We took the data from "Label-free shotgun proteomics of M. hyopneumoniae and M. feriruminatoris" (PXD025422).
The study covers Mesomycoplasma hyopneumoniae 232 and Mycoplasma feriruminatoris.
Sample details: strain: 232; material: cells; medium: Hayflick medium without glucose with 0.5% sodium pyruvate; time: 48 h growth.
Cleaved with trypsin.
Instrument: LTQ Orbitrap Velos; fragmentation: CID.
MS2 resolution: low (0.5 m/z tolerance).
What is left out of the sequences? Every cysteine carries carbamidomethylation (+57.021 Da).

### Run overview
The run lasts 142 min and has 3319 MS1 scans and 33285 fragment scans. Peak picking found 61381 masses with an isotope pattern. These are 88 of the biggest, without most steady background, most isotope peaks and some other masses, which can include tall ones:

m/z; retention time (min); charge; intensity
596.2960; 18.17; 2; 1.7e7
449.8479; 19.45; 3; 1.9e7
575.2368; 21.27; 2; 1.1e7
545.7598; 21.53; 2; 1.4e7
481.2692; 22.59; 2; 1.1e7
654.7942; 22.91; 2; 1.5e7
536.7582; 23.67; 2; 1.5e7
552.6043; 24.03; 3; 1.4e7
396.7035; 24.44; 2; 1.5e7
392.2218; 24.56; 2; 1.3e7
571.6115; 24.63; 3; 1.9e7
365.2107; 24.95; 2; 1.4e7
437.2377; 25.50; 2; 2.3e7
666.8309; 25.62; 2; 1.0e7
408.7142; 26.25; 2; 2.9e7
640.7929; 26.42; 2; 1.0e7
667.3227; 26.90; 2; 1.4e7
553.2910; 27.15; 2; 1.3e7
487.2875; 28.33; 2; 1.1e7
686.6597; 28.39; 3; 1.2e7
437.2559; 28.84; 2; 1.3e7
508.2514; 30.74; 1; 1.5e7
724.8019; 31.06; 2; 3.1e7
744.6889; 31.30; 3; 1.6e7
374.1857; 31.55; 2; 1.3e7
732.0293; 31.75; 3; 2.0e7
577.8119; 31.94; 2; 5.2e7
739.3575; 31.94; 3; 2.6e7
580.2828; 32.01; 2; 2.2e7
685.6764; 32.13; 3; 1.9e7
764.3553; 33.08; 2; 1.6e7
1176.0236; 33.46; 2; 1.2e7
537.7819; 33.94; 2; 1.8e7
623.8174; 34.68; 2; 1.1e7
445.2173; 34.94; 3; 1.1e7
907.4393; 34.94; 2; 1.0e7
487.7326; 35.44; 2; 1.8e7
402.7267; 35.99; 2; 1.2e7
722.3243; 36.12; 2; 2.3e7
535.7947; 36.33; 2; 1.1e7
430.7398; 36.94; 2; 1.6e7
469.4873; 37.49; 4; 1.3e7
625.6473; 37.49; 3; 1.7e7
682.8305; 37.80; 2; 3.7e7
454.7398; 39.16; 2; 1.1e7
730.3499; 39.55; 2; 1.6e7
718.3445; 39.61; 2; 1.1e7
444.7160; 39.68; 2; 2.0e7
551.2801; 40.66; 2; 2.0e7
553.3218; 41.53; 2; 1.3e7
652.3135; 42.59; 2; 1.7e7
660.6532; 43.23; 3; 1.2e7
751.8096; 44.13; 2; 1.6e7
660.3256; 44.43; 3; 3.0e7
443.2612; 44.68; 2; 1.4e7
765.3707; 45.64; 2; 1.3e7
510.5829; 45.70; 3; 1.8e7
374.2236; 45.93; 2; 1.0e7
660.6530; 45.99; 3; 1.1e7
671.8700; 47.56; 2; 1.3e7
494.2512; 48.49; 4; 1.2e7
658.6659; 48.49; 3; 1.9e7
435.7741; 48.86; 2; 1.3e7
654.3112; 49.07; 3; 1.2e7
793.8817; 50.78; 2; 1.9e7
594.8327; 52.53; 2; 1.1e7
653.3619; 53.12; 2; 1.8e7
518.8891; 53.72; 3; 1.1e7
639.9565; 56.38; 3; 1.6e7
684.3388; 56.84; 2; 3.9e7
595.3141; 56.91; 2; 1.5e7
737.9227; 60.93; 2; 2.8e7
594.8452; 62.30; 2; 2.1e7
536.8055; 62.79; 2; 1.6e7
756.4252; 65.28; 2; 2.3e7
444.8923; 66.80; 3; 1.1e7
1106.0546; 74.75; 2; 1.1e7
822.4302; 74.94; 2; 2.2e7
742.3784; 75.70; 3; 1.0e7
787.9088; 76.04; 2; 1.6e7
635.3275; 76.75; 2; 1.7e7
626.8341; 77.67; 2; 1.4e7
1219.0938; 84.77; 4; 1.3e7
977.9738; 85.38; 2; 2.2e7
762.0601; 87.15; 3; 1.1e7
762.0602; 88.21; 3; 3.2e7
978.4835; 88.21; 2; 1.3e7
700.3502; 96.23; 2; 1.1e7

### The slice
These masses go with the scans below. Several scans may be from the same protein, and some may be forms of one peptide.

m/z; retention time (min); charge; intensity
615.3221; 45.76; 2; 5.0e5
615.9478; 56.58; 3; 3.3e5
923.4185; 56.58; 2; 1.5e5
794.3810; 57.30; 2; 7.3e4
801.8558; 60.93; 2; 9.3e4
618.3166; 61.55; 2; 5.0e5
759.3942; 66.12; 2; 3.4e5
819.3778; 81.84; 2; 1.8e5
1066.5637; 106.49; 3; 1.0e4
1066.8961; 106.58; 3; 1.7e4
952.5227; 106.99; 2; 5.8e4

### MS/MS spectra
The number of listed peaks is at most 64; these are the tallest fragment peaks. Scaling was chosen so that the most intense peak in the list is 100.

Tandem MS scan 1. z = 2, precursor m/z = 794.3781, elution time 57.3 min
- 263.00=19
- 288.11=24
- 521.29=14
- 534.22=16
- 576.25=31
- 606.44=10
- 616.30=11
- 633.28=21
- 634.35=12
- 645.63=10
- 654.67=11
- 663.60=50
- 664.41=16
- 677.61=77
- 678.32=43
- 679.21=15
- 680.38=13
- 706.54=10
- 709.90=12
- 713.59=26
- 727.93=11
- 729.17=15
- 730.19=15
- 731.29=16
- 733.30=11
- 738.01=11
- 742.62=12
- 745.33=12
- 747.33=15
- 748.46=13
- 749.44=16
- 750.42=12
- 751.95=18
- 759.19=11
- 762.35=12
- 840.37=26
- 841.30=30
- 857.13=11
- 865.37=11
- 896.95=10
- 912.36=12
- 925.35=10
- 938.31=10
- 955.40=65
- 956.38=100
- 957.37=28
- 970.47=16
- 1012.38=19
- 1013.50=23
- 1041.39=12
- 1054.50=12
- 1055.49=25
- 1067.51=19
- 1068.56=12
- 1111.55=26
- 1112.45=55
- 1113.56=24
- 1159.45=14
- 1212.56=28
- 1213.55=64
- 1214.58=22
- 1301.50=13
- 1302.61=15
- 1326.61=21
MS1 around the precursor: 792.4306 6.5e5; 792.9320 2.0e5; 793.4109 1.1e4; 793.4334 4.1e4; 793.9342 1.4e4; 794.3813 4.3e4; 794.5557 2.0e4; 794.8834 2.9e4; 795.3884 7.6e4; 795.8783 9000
Top hit: VYITGVDYTN[Deamidated]DAQK
Certainty: low, 60%
Not ruled out: VYITGVDYTNDAQ[Deamidated]K (very low, 35%)
The fragments leave the site open.
Protein: D-ribose-binding protein mutant (mhp145, Q601Q6, Mesomycoplasma hyopneumoniae)
Fragment annotation, assuming the first: 263.00 -> b2, 534.22 -> b5, 576.25 -> y5, 633.28 -> b6, 663.60 -> y12++, 677.61 -> y6, 840.37 -> y7, 955.40 -> y8, 1012.38 -> b9, 1054.50 -> y9, 1111.55 -> y10, 1212.56 -> y11

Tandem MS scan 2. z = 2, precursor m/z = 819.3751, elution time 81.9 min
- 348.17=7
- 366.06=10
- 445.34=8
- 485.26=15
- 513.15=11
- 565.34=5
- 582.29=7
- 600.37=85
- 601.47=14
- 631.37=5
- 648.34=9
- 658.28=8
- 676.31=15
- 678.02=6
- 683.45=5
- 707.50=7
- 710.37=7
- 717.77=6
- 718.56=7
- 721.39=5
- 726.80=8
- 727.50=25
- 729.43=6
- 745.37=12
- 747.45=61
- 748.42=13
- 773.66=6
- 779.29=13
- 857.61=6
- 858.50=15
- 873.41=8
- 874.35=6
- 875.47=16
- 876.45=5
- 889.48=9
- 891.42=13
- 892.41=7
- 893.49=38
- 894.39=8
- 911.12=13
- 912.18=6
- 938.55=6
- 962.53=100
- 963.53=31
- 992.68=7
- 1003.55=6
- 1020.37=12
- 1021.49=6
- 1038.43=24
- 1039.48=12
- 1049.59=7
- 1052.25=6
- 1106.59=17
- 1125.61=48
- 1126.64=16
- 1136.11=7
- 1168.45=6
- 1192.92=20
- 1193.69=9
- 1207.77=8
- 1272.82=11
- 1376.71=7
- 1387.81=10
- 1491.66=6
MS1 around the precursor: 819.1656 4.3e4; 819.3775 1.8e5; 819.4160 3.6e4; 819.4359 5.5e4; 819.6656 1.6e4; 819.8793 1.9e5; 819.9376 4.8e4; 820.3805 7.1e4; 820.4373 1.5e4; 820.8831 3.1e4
Top hit: YSDFYSQFPQLDK
Certainty: very high, 99%
Not ruled out: nothing close
Protein: D-ribose-binding protein mutant (mhp145, Q601Q6, Mesomycoplasma hyopneumoniae)
Fragment annotation: 348.17 -> b3-H2O, 366.06 -> b3, 485.26 -> a4, 513.15 -> b4, 582.29 -> y5-H2O, 600.37 -> y5, 601.47 -> y5 iso1, 648.34 -> a5, 658.28 -> b5-H2O, 676.31 -> b5, 729.43 -> y6-H2O, 745.37 -> b6-H2O, 747.45 -> y6, 748.42 -> y6 iso1, 857.61 -> y7-H2O, 858.50 -> y7-NH3, 873.41 -> b7-H2O, 875.47 -> y7, 876.45 -> y7 iso1, 891.42 -> b7, 892.41 -> b7 iso1, 962.53 -> y8, 963.53 -> y8 iso1, 1020.37 -> b8-H2O, 1038.43 -> b8, 1039.48 -> b8 iso1, 1125.61 -> y9, 1126.64 -> y9 iso1, 1272.82 -> y10, 1376.71 -> b11, 1387.81 -> y11, 1491.66 -> b12

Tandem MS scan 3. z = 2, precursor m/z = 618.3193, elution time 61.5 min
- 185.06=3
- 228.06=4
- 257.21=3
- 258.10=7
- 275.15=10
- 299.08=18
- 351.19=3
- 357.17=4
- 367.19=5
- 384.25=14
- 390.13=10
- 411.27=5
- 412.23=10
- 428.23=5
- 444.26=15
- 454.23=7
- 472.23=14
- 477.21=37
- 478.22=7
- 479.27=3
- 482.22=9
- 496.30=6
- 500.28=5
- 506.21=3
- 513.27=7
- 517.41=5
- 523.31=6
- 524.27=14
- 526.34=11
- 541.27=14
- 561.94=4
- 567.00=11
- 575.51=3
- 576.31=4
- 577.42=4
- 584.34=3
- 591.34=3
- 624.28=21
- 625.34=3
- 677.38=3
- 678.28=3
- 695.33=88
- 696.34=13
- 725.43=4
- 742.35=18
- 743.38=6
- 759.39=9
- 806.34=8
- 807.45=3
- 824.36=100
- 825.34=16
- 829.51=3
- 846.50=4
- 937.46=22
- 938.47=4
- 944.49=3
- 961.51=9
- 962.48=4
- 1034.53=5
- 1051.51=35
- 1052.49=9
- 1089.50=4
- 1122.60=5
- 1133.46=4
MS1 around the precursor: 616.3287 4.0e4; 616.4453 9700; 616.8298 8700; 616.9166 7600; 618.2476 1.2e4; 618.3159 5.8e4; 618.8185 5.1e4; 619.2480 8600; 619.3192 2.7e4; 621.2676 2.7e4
Top hit: LANLEAFSDQK
Certainty: very high, 99%
Not ruled out: nothing close
Protein: Phenylalanine--tRNA ligase beta subunit (pheT, Q601U6, Mesomycoplasma hyopneumoniae)
Fragment annotation: 185.06 -> b2, 257.21 -> y2-H2O, 258.10 -> y2-NH3, 275.15 -> y2, 299.08 -> b3, 384.25 -> a4, 390.13 -> y3, 412.23 -> b4, 477.21 -> y4, 478.22 -> y4 iso1, 513.27 -> a5, 523.31 -> b5-H2O, 524.27 -> b5-NH3, 526.34 -> y9++, 541.27 -> b5, 561.94 -> y10++, 584.34 -> a6, 624.28 -> y5, 625.34 -> y5 iso1, 677.38 -> y6-H2O, 695.33 -> y6, 696.34 -> y6 iso1, 742.35 -> b7-NH3, 743.38 -> b7-NH3 iso1, 759.39 -> b7, 806.34 -> y7-H2O, 807.45 -> y7-H2O iso1, 824.36 -> y7, 825.34 -> y7 iso1, 846.50 -> b8, 937.46 -> y8, 938.47 -> y8 iso1, 944.49 -> b9-NH3, 961.51 -> b9, 962.48 -> b9 iso1, 1034.53 -> y9-NH3, 1051.51 -> y9, 1052.49 -> y9 iso1, 1089.50 -> b10, 1122.60 -> y10

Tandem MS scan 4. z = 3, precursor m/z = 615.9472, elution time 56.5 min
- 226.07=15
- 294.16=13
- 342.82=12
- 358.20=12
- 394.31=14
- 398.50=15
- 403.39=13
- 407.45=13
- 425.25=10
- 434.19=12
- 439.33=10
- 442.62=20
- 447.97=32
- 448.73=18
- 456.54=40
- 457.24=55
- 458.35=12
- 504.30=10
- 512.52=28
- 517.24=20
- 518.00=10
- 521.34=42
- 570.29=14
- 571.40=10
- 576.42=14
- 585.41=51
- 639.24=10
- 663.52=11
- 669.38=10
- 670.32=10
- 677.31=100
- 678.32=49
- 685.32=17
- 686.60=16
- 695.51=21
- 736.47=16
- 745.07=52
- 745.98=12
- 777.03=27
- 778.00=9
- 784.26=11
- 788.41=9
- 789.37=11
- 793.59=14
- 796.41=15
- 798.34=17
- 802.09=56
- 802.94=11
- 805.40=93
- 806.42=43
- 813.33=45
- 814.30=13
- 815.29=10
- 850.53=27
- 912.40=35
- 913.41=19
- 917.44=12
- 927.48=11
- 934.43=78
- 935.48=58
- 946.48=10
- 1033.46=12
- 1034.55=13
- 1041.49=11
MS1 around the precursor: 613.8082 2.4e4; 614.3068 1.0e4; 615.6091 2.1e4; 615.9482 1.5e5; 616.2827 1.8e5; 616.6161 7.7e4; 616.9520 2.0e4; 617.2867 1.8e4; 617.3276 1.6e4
Top hit: DKNPDDQVEQGYYFK
Certainty: very high, 99%
Not ruled out: nothing close
Protein: D-ribose-binding protein mutant (mhp145, Q601Q6, Mesomycoplasma hyopneumoniae)
Fragment annotation: 226.07 -> b2-H2O, 294.16 -> y2, 358.20 -> b3, 403.39 -> y6++, 407.45 -> b7++, 456.54 -> b8++, 457.24 -> y3, 458.35 -> y3 iso1, 517.24 -> y8++, 521.34 -> b9++, 570.29 -> b5, 576.42 -> b10-H2O++, 585.41 -> b10++, 639.24 -> y10++, 677.31 -> y5, 678.32 -> y5 iso1, 685.32 -> b6, 695.51 -> b12++, 745.07 -> y12++, 777.03 -> b13++, 802.09 -> y13++, 805.40 -> y6, 806.42 -> y6 iso1, 813.33 -> b7, 814.30 -> b7 iso1, 850.53 -> b14++, 912.40 -> b8, 913.41 -> b8 iso1, 917.44 -> y7-NH3, 934.43 -> y7, 935.48 -> y7 iso1, 1033.46 -> y8, 1041.49 -> b9

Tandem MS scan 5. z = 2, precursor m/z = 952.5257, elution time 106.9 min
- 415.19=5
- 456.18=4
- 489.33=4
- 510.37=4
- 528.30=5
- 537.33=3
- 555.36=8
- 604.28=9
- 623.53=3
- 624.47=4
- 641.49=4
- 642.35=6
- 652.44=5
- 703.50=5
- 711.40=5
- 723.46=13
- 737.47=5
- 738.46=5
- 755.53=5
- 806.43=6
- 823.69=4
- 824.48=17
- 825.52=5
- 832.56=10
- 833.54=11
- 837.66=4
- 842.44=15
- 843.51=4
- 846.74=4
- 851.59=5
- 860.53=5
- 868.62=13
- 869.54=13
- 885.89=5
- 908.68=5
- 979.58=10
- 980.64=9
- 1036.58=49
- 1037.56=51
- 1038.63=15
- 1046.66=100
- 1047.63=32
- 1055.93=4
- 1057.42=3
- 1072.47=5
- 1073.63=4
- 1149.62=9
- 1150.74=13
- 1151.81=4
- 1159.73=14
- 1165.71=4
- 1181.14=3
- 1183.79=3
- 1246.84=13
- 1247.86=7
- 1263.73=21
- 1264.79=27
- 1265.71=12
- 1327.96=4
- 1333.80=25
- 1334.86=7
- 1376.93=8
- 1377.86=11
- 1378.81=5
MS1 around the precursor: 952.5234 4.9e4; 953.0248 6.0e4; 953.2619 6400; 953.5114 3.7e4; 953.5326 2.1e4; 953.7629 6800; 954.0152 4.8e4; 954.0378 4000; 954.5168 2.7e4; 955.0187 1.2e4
Top hit: VIDSLINLGFEVDQITK
Certainty: very high, 99%
Not ruled out: nothing close
Protein: Phenylalanine--tRNA ligase beta subunit (pheT, Q601U6, Mesomycoplasma hyopneumoniae)
Fragment annotation: 415.19 -> b4, 489.33 -> y4, 510.37 -> b5-H2O, 528.30 -> b5, 604.28 -> y5, 641.49 -> b6, 703.50 -> y6, 737.47 -> b7-H2O, 755.53 -> b7, 832.56 -> y7, 851.59 -> b8-NH3, 868.62 -> b8, 908.68 -> b9-NH3, 979.58 -> y8, 1036.58 -> y9, 1149.62 -> y10, 1183.79 -> b11-H2O, 1263.73 -> y11, 1376.93 -> y12

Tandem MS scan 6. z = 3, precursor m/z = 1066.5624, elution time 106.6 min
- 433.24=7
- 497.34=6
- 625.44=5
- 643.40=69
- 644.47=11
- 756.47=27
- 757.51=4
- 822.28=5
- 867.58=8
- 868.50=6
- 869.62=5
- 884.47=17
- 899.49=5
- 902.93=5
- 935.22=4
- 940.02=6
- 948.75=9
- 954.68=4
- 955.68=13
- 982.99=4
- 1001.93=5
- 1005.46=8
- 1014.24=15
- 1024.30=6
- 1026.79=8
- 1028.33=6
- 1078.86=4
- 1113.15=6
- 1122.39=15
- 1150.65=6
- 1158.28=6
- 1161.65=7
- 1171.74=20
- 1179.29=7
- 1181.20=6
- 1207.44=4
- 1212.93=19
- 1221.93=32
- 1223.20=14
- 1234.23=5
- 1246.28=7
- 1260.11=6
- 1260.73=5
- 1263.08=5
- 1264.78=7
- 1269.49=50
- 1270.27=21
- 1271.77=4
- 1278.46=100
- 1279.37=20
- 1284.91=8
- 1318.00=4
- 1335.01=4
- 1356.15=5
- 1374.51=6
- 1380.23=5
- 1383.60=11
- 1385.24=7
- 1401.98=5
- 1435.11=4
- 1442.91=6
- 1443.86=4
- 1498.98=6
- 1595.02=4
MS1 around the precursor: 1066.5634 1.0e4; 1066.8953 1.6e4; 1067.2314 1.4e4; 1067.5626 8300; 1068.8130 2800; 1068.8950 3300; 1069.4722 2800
Top hit: RPLLVFGTN[Deamidated]DEAALGSISALESAQIPLGGGDK
Certainty: moderate, 65%
Not ruled out: nothing close
Protein: D-ribose-binding protein mutant (mhp145, Q601Q6, Mesomycoplasma hyopneumoniae), if the peptide is right
Fragment annotation: 433.24 -> y5, 625.44 -> y7-H2O, 643.40 -> y7, 644.47 -> y7 iso1, 756.47 -> y8, 757.51 -> y8 iso1, 867.58 -> b8-NH3 or y9-NH3, 884.47 -> y9 or b8, 948.75 -> b19-H2O++, 955.68 -> y10, 1005.46 -> b20-H2O++ or b20-NH3++, 1014.24 -> b20++, 1078.86 -> b21++, 1122.39 -> b22++, 1171.74 -> y12, 1212.93 -> b24-H2O++, 1221.93 -> b24++, 1269.49 -> b25-H2O++, 1278.46 -> b25++, 1284.91 -> y13, 1383.60 -> b27++, 1442.91 -> y15, 1443.86 -> y15 iso1, 1498.98 -> b14

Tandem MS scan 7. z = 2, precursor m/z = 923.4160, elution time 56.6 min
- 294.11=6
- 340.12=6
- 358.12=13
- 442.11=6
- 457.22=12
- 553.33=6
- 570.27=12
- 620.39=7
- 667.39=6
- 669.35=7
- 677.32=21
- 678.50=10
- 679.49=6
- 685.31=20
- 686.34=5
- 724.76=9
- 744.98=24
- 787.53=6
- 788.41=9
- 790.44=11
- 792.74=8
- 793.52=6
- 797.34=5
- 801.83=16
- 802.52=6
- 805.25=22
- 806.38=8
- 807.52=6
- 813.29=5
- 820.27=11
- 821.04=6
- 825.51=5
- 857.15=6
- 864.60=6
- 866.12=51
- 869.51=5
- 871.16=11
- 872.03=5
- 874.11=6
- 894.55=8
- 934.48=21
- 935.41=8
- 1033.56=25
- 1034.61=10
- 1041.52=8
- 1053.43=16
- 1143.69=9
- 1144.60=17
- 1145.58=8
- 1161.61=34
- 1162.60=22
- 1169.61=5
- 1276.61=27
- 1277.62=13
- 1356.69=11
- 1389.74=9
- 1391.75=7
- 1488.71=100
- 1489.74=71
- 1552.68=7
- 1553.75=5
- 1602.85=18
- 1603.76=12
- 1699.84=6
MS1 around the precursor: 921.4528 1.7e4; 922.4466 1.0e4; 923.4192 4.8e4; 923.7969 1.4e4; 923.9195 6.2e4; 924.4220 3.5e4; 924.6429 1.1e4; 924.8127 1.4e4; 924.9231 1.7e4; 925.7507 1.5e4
Same neutral mass as scan 4, at another charge and at about the same time. Recurring here: scan 4's y2, y3, y5, y6, y7, y8, y12++ and y13++.
Top hit: DKNPDDQVEQGYYFK
Certainty: very high, 99%
Not ruled out: nothing close
Protein: D-ribose-binding protein mutant (mhp145, Q601Q6, Mesomycoplasma hyopneumoniae)
Fragment annotation: 294.11 -> y2, 340.12 -> b3-H2O, 358.12 -> b3, 457.22 -> y3, 553.33 -> b5-NH3, 570.27 -> b5, 620.39 -> y4, 667.39 -> b6-H2O, 677.32 -> y5, 678.50 -> y5 iso1, 685.31 -> b6, 686.34 -> b6 iso1, 744.98 -> y12++, 787.53 -> y6-H2O, 788.41 -> y6-NH3, 801.83 -> y13++, 805.25 -> y6, 806.38 -> y6 iso1, 813.29 -> b7, 866.12 -> y14++, 894.55 -> b8-H2O, 934.48 -> y7, 935.41 -> y7 iso1, 1033.56 -> y8, 1034.61 -> y8 iso1, 1041.52 -> b9, 1144.60 -> y9-NH3, 1145.58 -> y9-NH3 iso1, 1161.61 -> y9, 1162.60 -> y9 iso1, 1169.61 -> b10, 1276.61 -> y10, 1277.62 -> y10 iso1, 1389.74 -> b12, 1391.75 -> y11, 1488.71 -> y12, 1489.74 -> y12 iso1, 1552.68 -> b13, 1553.75 -> b13 iso1, 1602.85 -> y13, 1603.76 -> y13 iso1, 1699.84 -> b14

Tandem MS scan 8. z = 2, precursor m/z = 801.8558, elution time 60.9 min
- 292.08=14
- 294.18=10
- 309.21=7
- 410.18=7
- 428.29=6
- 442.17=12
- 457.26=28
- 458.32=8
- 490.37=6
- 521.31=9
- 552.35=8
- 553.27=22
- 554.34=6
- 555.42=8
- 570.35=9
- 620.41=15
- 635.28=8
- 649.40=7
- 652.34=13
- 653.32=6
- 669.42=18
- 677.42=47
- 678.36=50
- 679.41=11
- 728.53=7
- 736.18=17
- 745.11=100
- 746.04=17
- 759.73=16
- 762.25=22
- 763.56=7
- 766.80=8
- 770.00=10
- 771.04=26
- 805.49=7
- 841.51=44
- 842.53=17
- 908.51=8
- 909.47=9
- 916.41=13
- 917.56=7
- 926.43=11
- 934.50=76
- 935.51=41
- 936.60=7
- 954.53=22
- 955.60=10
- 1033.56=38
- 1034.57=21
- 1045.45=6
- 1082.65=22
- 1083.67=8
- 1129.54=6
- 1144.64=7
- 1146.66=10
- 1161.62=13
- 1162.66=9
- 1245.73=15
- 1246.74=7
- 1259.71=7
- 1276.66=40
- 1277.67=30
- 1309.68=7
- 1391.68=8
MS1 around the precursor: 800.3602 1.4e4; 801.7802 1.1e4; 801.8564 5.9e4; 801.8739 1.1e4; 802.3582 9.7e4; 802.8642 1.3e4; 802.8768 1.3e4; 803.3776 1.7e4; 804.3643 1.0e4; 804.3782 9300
Against scan 7, the neutral mass is about 243.12 Da lighter. The peaks in common include that scan's y5, y6, y7, y8, y9, y10, y11 and y12++. Shifted by that mass: scan 7's b6 to 442.17 (b4 here), b7 to 570.35 (b5 here), b10 to 926.43 (b8 here), b12 to 1146.66 (b10 here), b13 to 1309.68 (b11 here).
Top hit: NPDDQVEQGYYFK
Certainty: very high, 99%
Not ruled out: nothing close
Protein: D-ribose-binding protein mutant (mhp145, Q601Q6, Mesomycoplasma hyopneumoniae)
Fragment annotation: 294.18 -> y2, 309.21 -> b3-H2O, 442.17 -> b4, 457.26 -> y3, 458.32 -> y3 iso1, 552.35 -> b5-H2O, 553.27 -> b5-NH3, 554.34 -> b5-NH3 iso1, 570.35 -> b5, 620.41 -> y4, 652.34 -> b6-NH3, 653.32 -> b6-NH3 iso1, 669.42 -> b6, 677.42 -> y5, 745.11 -> y12++, 805.49 -> y6, 908.51 -> b8-H2O, 909.47 -> b8-NH3, 916.41 -> y7-H2O, 926.43 -> b8, 934.50 -> y7, 935.51 -> y7 iso1, 1033.56 -> y8, 1034.57 -> y8 iso1, 1129.54 -> b10-NH3, 1144.64 -> y9-NH3, 1146.66 -> b10, 1161.62 -> y9, 1162.66 -> y9 iso1, 1259.71 -> y10-NH3, 1276.66 -> y10, 1277.67 -> y10 iso1, 1309.68 -> b11, 1391.68 -> y11

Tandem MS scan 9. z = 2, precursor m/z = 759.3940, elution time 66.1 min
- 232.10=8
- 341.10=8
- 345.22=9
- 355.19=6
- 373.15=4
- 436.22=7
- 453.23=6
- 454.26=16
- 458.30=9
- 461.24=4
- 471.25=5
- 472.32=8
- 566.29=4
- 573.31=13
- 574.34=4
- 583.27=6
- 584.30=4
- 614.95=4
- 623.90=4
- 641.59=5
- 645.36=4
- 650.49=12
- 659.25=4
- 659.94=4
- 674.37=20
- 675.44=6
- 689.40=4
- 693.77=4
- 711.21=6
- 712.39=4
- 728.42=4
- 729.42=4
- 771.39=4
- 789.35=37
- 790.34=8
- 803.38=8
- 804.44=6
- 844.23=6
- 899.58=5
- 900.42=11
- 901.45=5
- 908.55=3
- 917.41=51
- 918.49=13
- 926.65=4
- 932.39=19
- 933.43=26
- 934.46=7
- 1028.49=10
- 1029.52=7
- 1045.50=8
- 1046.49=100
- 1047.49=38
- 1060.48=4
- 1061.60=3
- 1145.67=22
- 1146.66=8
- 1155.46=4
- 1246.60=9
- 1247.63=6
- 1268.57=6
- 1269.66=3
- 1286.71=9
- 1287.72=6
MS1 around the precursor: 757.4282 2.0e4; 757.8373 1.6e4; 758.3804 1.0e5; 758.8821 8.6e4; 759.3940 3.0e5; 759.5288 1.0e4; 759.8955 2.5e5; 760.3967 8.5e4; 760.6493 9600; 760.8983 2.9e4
Top hit: LSATVEQDTDLLGR
Certainty: very high, 99%
Not ruled out: nothing close
Protein: D-ribose-binding protein mutant (mhp145, Q601Q6, Mesomycoplasma hyopneumoniae)
Fragment annotation: 232.10 -> y2, 345.22 -> y3, 355.19 -> b4-H2O, 373.15 -> b4, 454.26 -> b5-H2O, 458.30 -> y4, 472.32 -> b5, 573.31 -> y5 or a6, 583.27 -> b6-H2O, 623.90 -> y11++, 650.49 -> y12-H2O++, 674.37 -> y6, 675.44 -> y6 iso1, 771.39 -> y7-H2O, 789.35 -> y7, 790.34 -> y7 iso1, 900.42 -> y8-NH3, 901.45 -> y8-NH3 iso1, 917.41 -> y8, 918.49 -> y8 iso1, 1028.49 -> y9-H2O, 1046.49 -> y9, 1047.49 -> y9 iso1, 1060.48 -> b10, 1145.67 -> y10, 1146.66 -> y10 iso1, 1155.46 -> b11-H2O, 1246.60 -> y11, 1247.63 -> y11 iso1, 1268.57 -> b12-H2O, 1286.71 -> b12, 1287.72 -> b12 iso1

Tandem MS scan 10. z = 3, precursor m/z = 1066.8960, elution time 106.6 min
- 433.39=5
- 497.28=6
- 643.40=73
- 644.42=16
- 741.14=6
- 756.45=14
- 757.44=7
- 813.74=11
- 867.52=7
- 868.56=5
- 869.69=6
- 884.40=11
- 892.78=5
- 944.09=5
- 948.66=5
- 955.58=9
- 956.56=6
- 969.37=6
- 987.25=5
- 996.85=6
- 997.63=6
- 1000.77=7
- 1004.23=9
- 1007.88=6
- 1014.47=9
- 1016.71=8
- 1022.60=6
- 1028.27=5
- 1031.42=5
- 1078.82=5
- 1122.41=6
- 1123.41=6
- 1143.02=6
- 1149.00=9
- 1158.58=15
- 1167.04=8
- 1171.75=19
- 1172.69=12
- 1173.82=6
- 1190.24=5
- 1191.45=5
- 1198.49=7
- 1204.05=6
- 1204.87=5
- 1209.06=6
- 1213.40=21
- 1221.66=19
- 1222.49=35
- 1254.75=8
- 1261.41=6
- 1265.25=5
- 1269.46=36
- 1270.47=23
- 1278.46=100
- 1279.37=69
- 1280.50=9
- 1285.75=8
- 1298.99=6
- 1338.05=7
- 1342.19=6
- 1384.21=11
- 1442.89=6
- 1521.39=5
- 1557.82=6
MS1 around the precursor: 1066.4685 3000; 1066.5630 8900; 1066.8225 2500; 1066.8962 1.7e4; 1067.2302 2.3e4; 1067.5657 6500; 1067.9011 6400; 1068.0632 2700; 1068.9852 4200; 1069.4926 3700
Top hit: RPLLVFGTN[Deamidated]DEAALGSISALESAQIPLGGGDK via the M+1 peak
Certainty: high, 85%
Not ruled out: nothing close
Protein: D-ribose-binding protein mutant (mhp145, Q601Q6, Mesomycoplasma hyopneumoniae)
Fragment annotation: 433.39 -> y5, 643.40 -> y7, 644.42 -> y7 iso1, 756.45 -> y8, 757.44 -> y8 iso1, 884.40 -> y9 or b8, 955.58 -> y10, 956.56 -> y10 iso1, 1014.47 -> b20++, 1078.82 -> b21++, 1122.41 -> b22++, 1171.75 -> y12, 1172.69 -> y12 iso1, 1221.66 -> b24++, 1269.46 -> b25-H2O++, 1278.46 -> b25++, 1442.89 -> y15, 1521.39 -> y31++

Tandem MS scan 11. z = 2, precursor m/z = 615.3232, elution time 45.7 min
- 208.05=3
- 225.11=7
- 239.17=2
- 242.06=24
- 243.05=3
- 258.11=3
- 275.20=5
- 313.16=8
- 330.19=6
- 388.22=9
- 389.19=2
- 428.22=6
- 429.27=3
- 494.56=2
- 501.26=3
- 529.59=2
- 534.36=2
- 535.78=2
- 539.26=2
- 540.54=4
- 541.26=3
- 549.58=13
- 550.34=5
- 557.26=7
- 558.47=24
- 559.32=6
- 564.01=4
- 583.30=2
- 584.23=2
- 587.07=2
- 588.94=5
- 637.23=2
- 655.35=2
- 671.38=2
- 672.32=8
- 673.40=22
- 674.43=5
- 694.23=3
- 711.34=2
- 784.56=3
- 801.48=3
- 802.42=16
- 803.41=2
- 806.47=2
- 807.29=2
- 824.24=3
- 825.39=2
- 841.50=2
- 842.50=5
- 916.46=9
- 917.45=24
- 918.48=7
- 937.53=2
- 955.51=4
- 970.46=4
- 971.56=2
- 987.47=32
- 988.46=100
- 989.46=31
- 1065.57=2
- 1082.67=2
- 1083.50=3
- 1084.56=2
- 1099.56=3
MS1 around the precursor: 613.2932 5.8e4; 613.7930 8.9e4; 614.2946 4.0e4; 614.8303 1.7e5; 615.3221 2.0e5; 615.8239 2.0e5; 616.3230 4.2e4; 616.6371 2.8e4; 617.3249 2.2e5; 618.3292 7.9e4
Top hit: LQADEN[Deamidated]GILQK
Certainty: high, 95%
Not ruled out: nothing close
Protein: D-ribose-binding protein mutant (mhp145, Q601Q6, Mesomycoplasma hyopneumoniae)
Fragment annotation: 225.11 -> b2-NH3, 242.06 -> b2, 258.11 -> y2-NH3, 275.20 -> y2, 313.16 -> b3, 388.22 -> y3, 389.19 -> y3 iso1, 428.22 -> b4, 501.26 -> y4, 539.26 -> b5-H2O, 541.26 -> y5-NH3, 557.26 -> b5, 558.47 -> y5, 559.32 -> y5 iso1, 672.32 -> b6, 673.40 -> y6, 674.43 -> y6 iso1, 711.34 -> b7-H2O, 802.42 -> y7, 803.41 -> y7 iso1, 842.50 -> b8, 917.45 -> y8, 918.48 -> y8 iso1, 955.51 -> b9, 970.46 -> y9-H2O, 988.46 -> y9, 989.46 -> y9 iso1, 1083.50 -> b10, 1084.56 -> b10 iso1, 1099.56 -> y10-NH3

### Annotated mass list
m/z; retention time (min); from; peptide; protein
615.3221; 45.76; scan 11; LQADEN[Deamidated]GILQK; mhp145
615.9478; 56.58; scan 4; DKNPDDQVEQGYYFK; mhp145
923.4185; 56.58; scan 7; DKNPDDQVEQGYYFK; mhp145
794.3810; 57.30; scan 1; VYITGVDYTN[Deamidated]DAQK (site uncertain); mhp145
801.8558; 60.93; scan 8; NPDDQVEQGYYFK; mhp145
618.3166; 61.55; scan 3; LANLEAFSDQK; pheT
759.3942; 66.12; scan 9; LSATVEQDTDLLGR; mhp145
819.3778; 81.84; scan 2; YSDFYSQFPQLDK; mhp145
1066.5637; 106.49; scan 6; RPLLVFGTN[Deamidated]DEAALGSISALESAQIPLGGGDK (uncertain); mhp145, if the peptide is right
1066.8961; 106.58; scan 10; RPLLVFGTN[Deamidated]DEAALGSISALESAQIPLGGGDK via the M+1 peak; mhp145
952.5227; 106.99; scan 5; VIDSLINLGFEVDQITK; pheT

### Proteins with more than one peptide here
- Scans 1, 2, 4, 7, 8, 9, 10 and 11: 7 peptides of D-ribose-binding protein mutant (mhp145, Q601Q6, Mesomycoplasma hyopneumoniae). These scans cover residues 254-285, 293-306, 313-326, 345-372 and 389-399 of its 401 residues. Scan 6 may belong here too.
- Scans 3 and 5: 2 peptides of Phenylalanine--tRNA ligase beta subunit (pheT, Q601U6, Mesomycoplasma hyopneumoniae). These scans cover residues 11-38 of its 718 residues.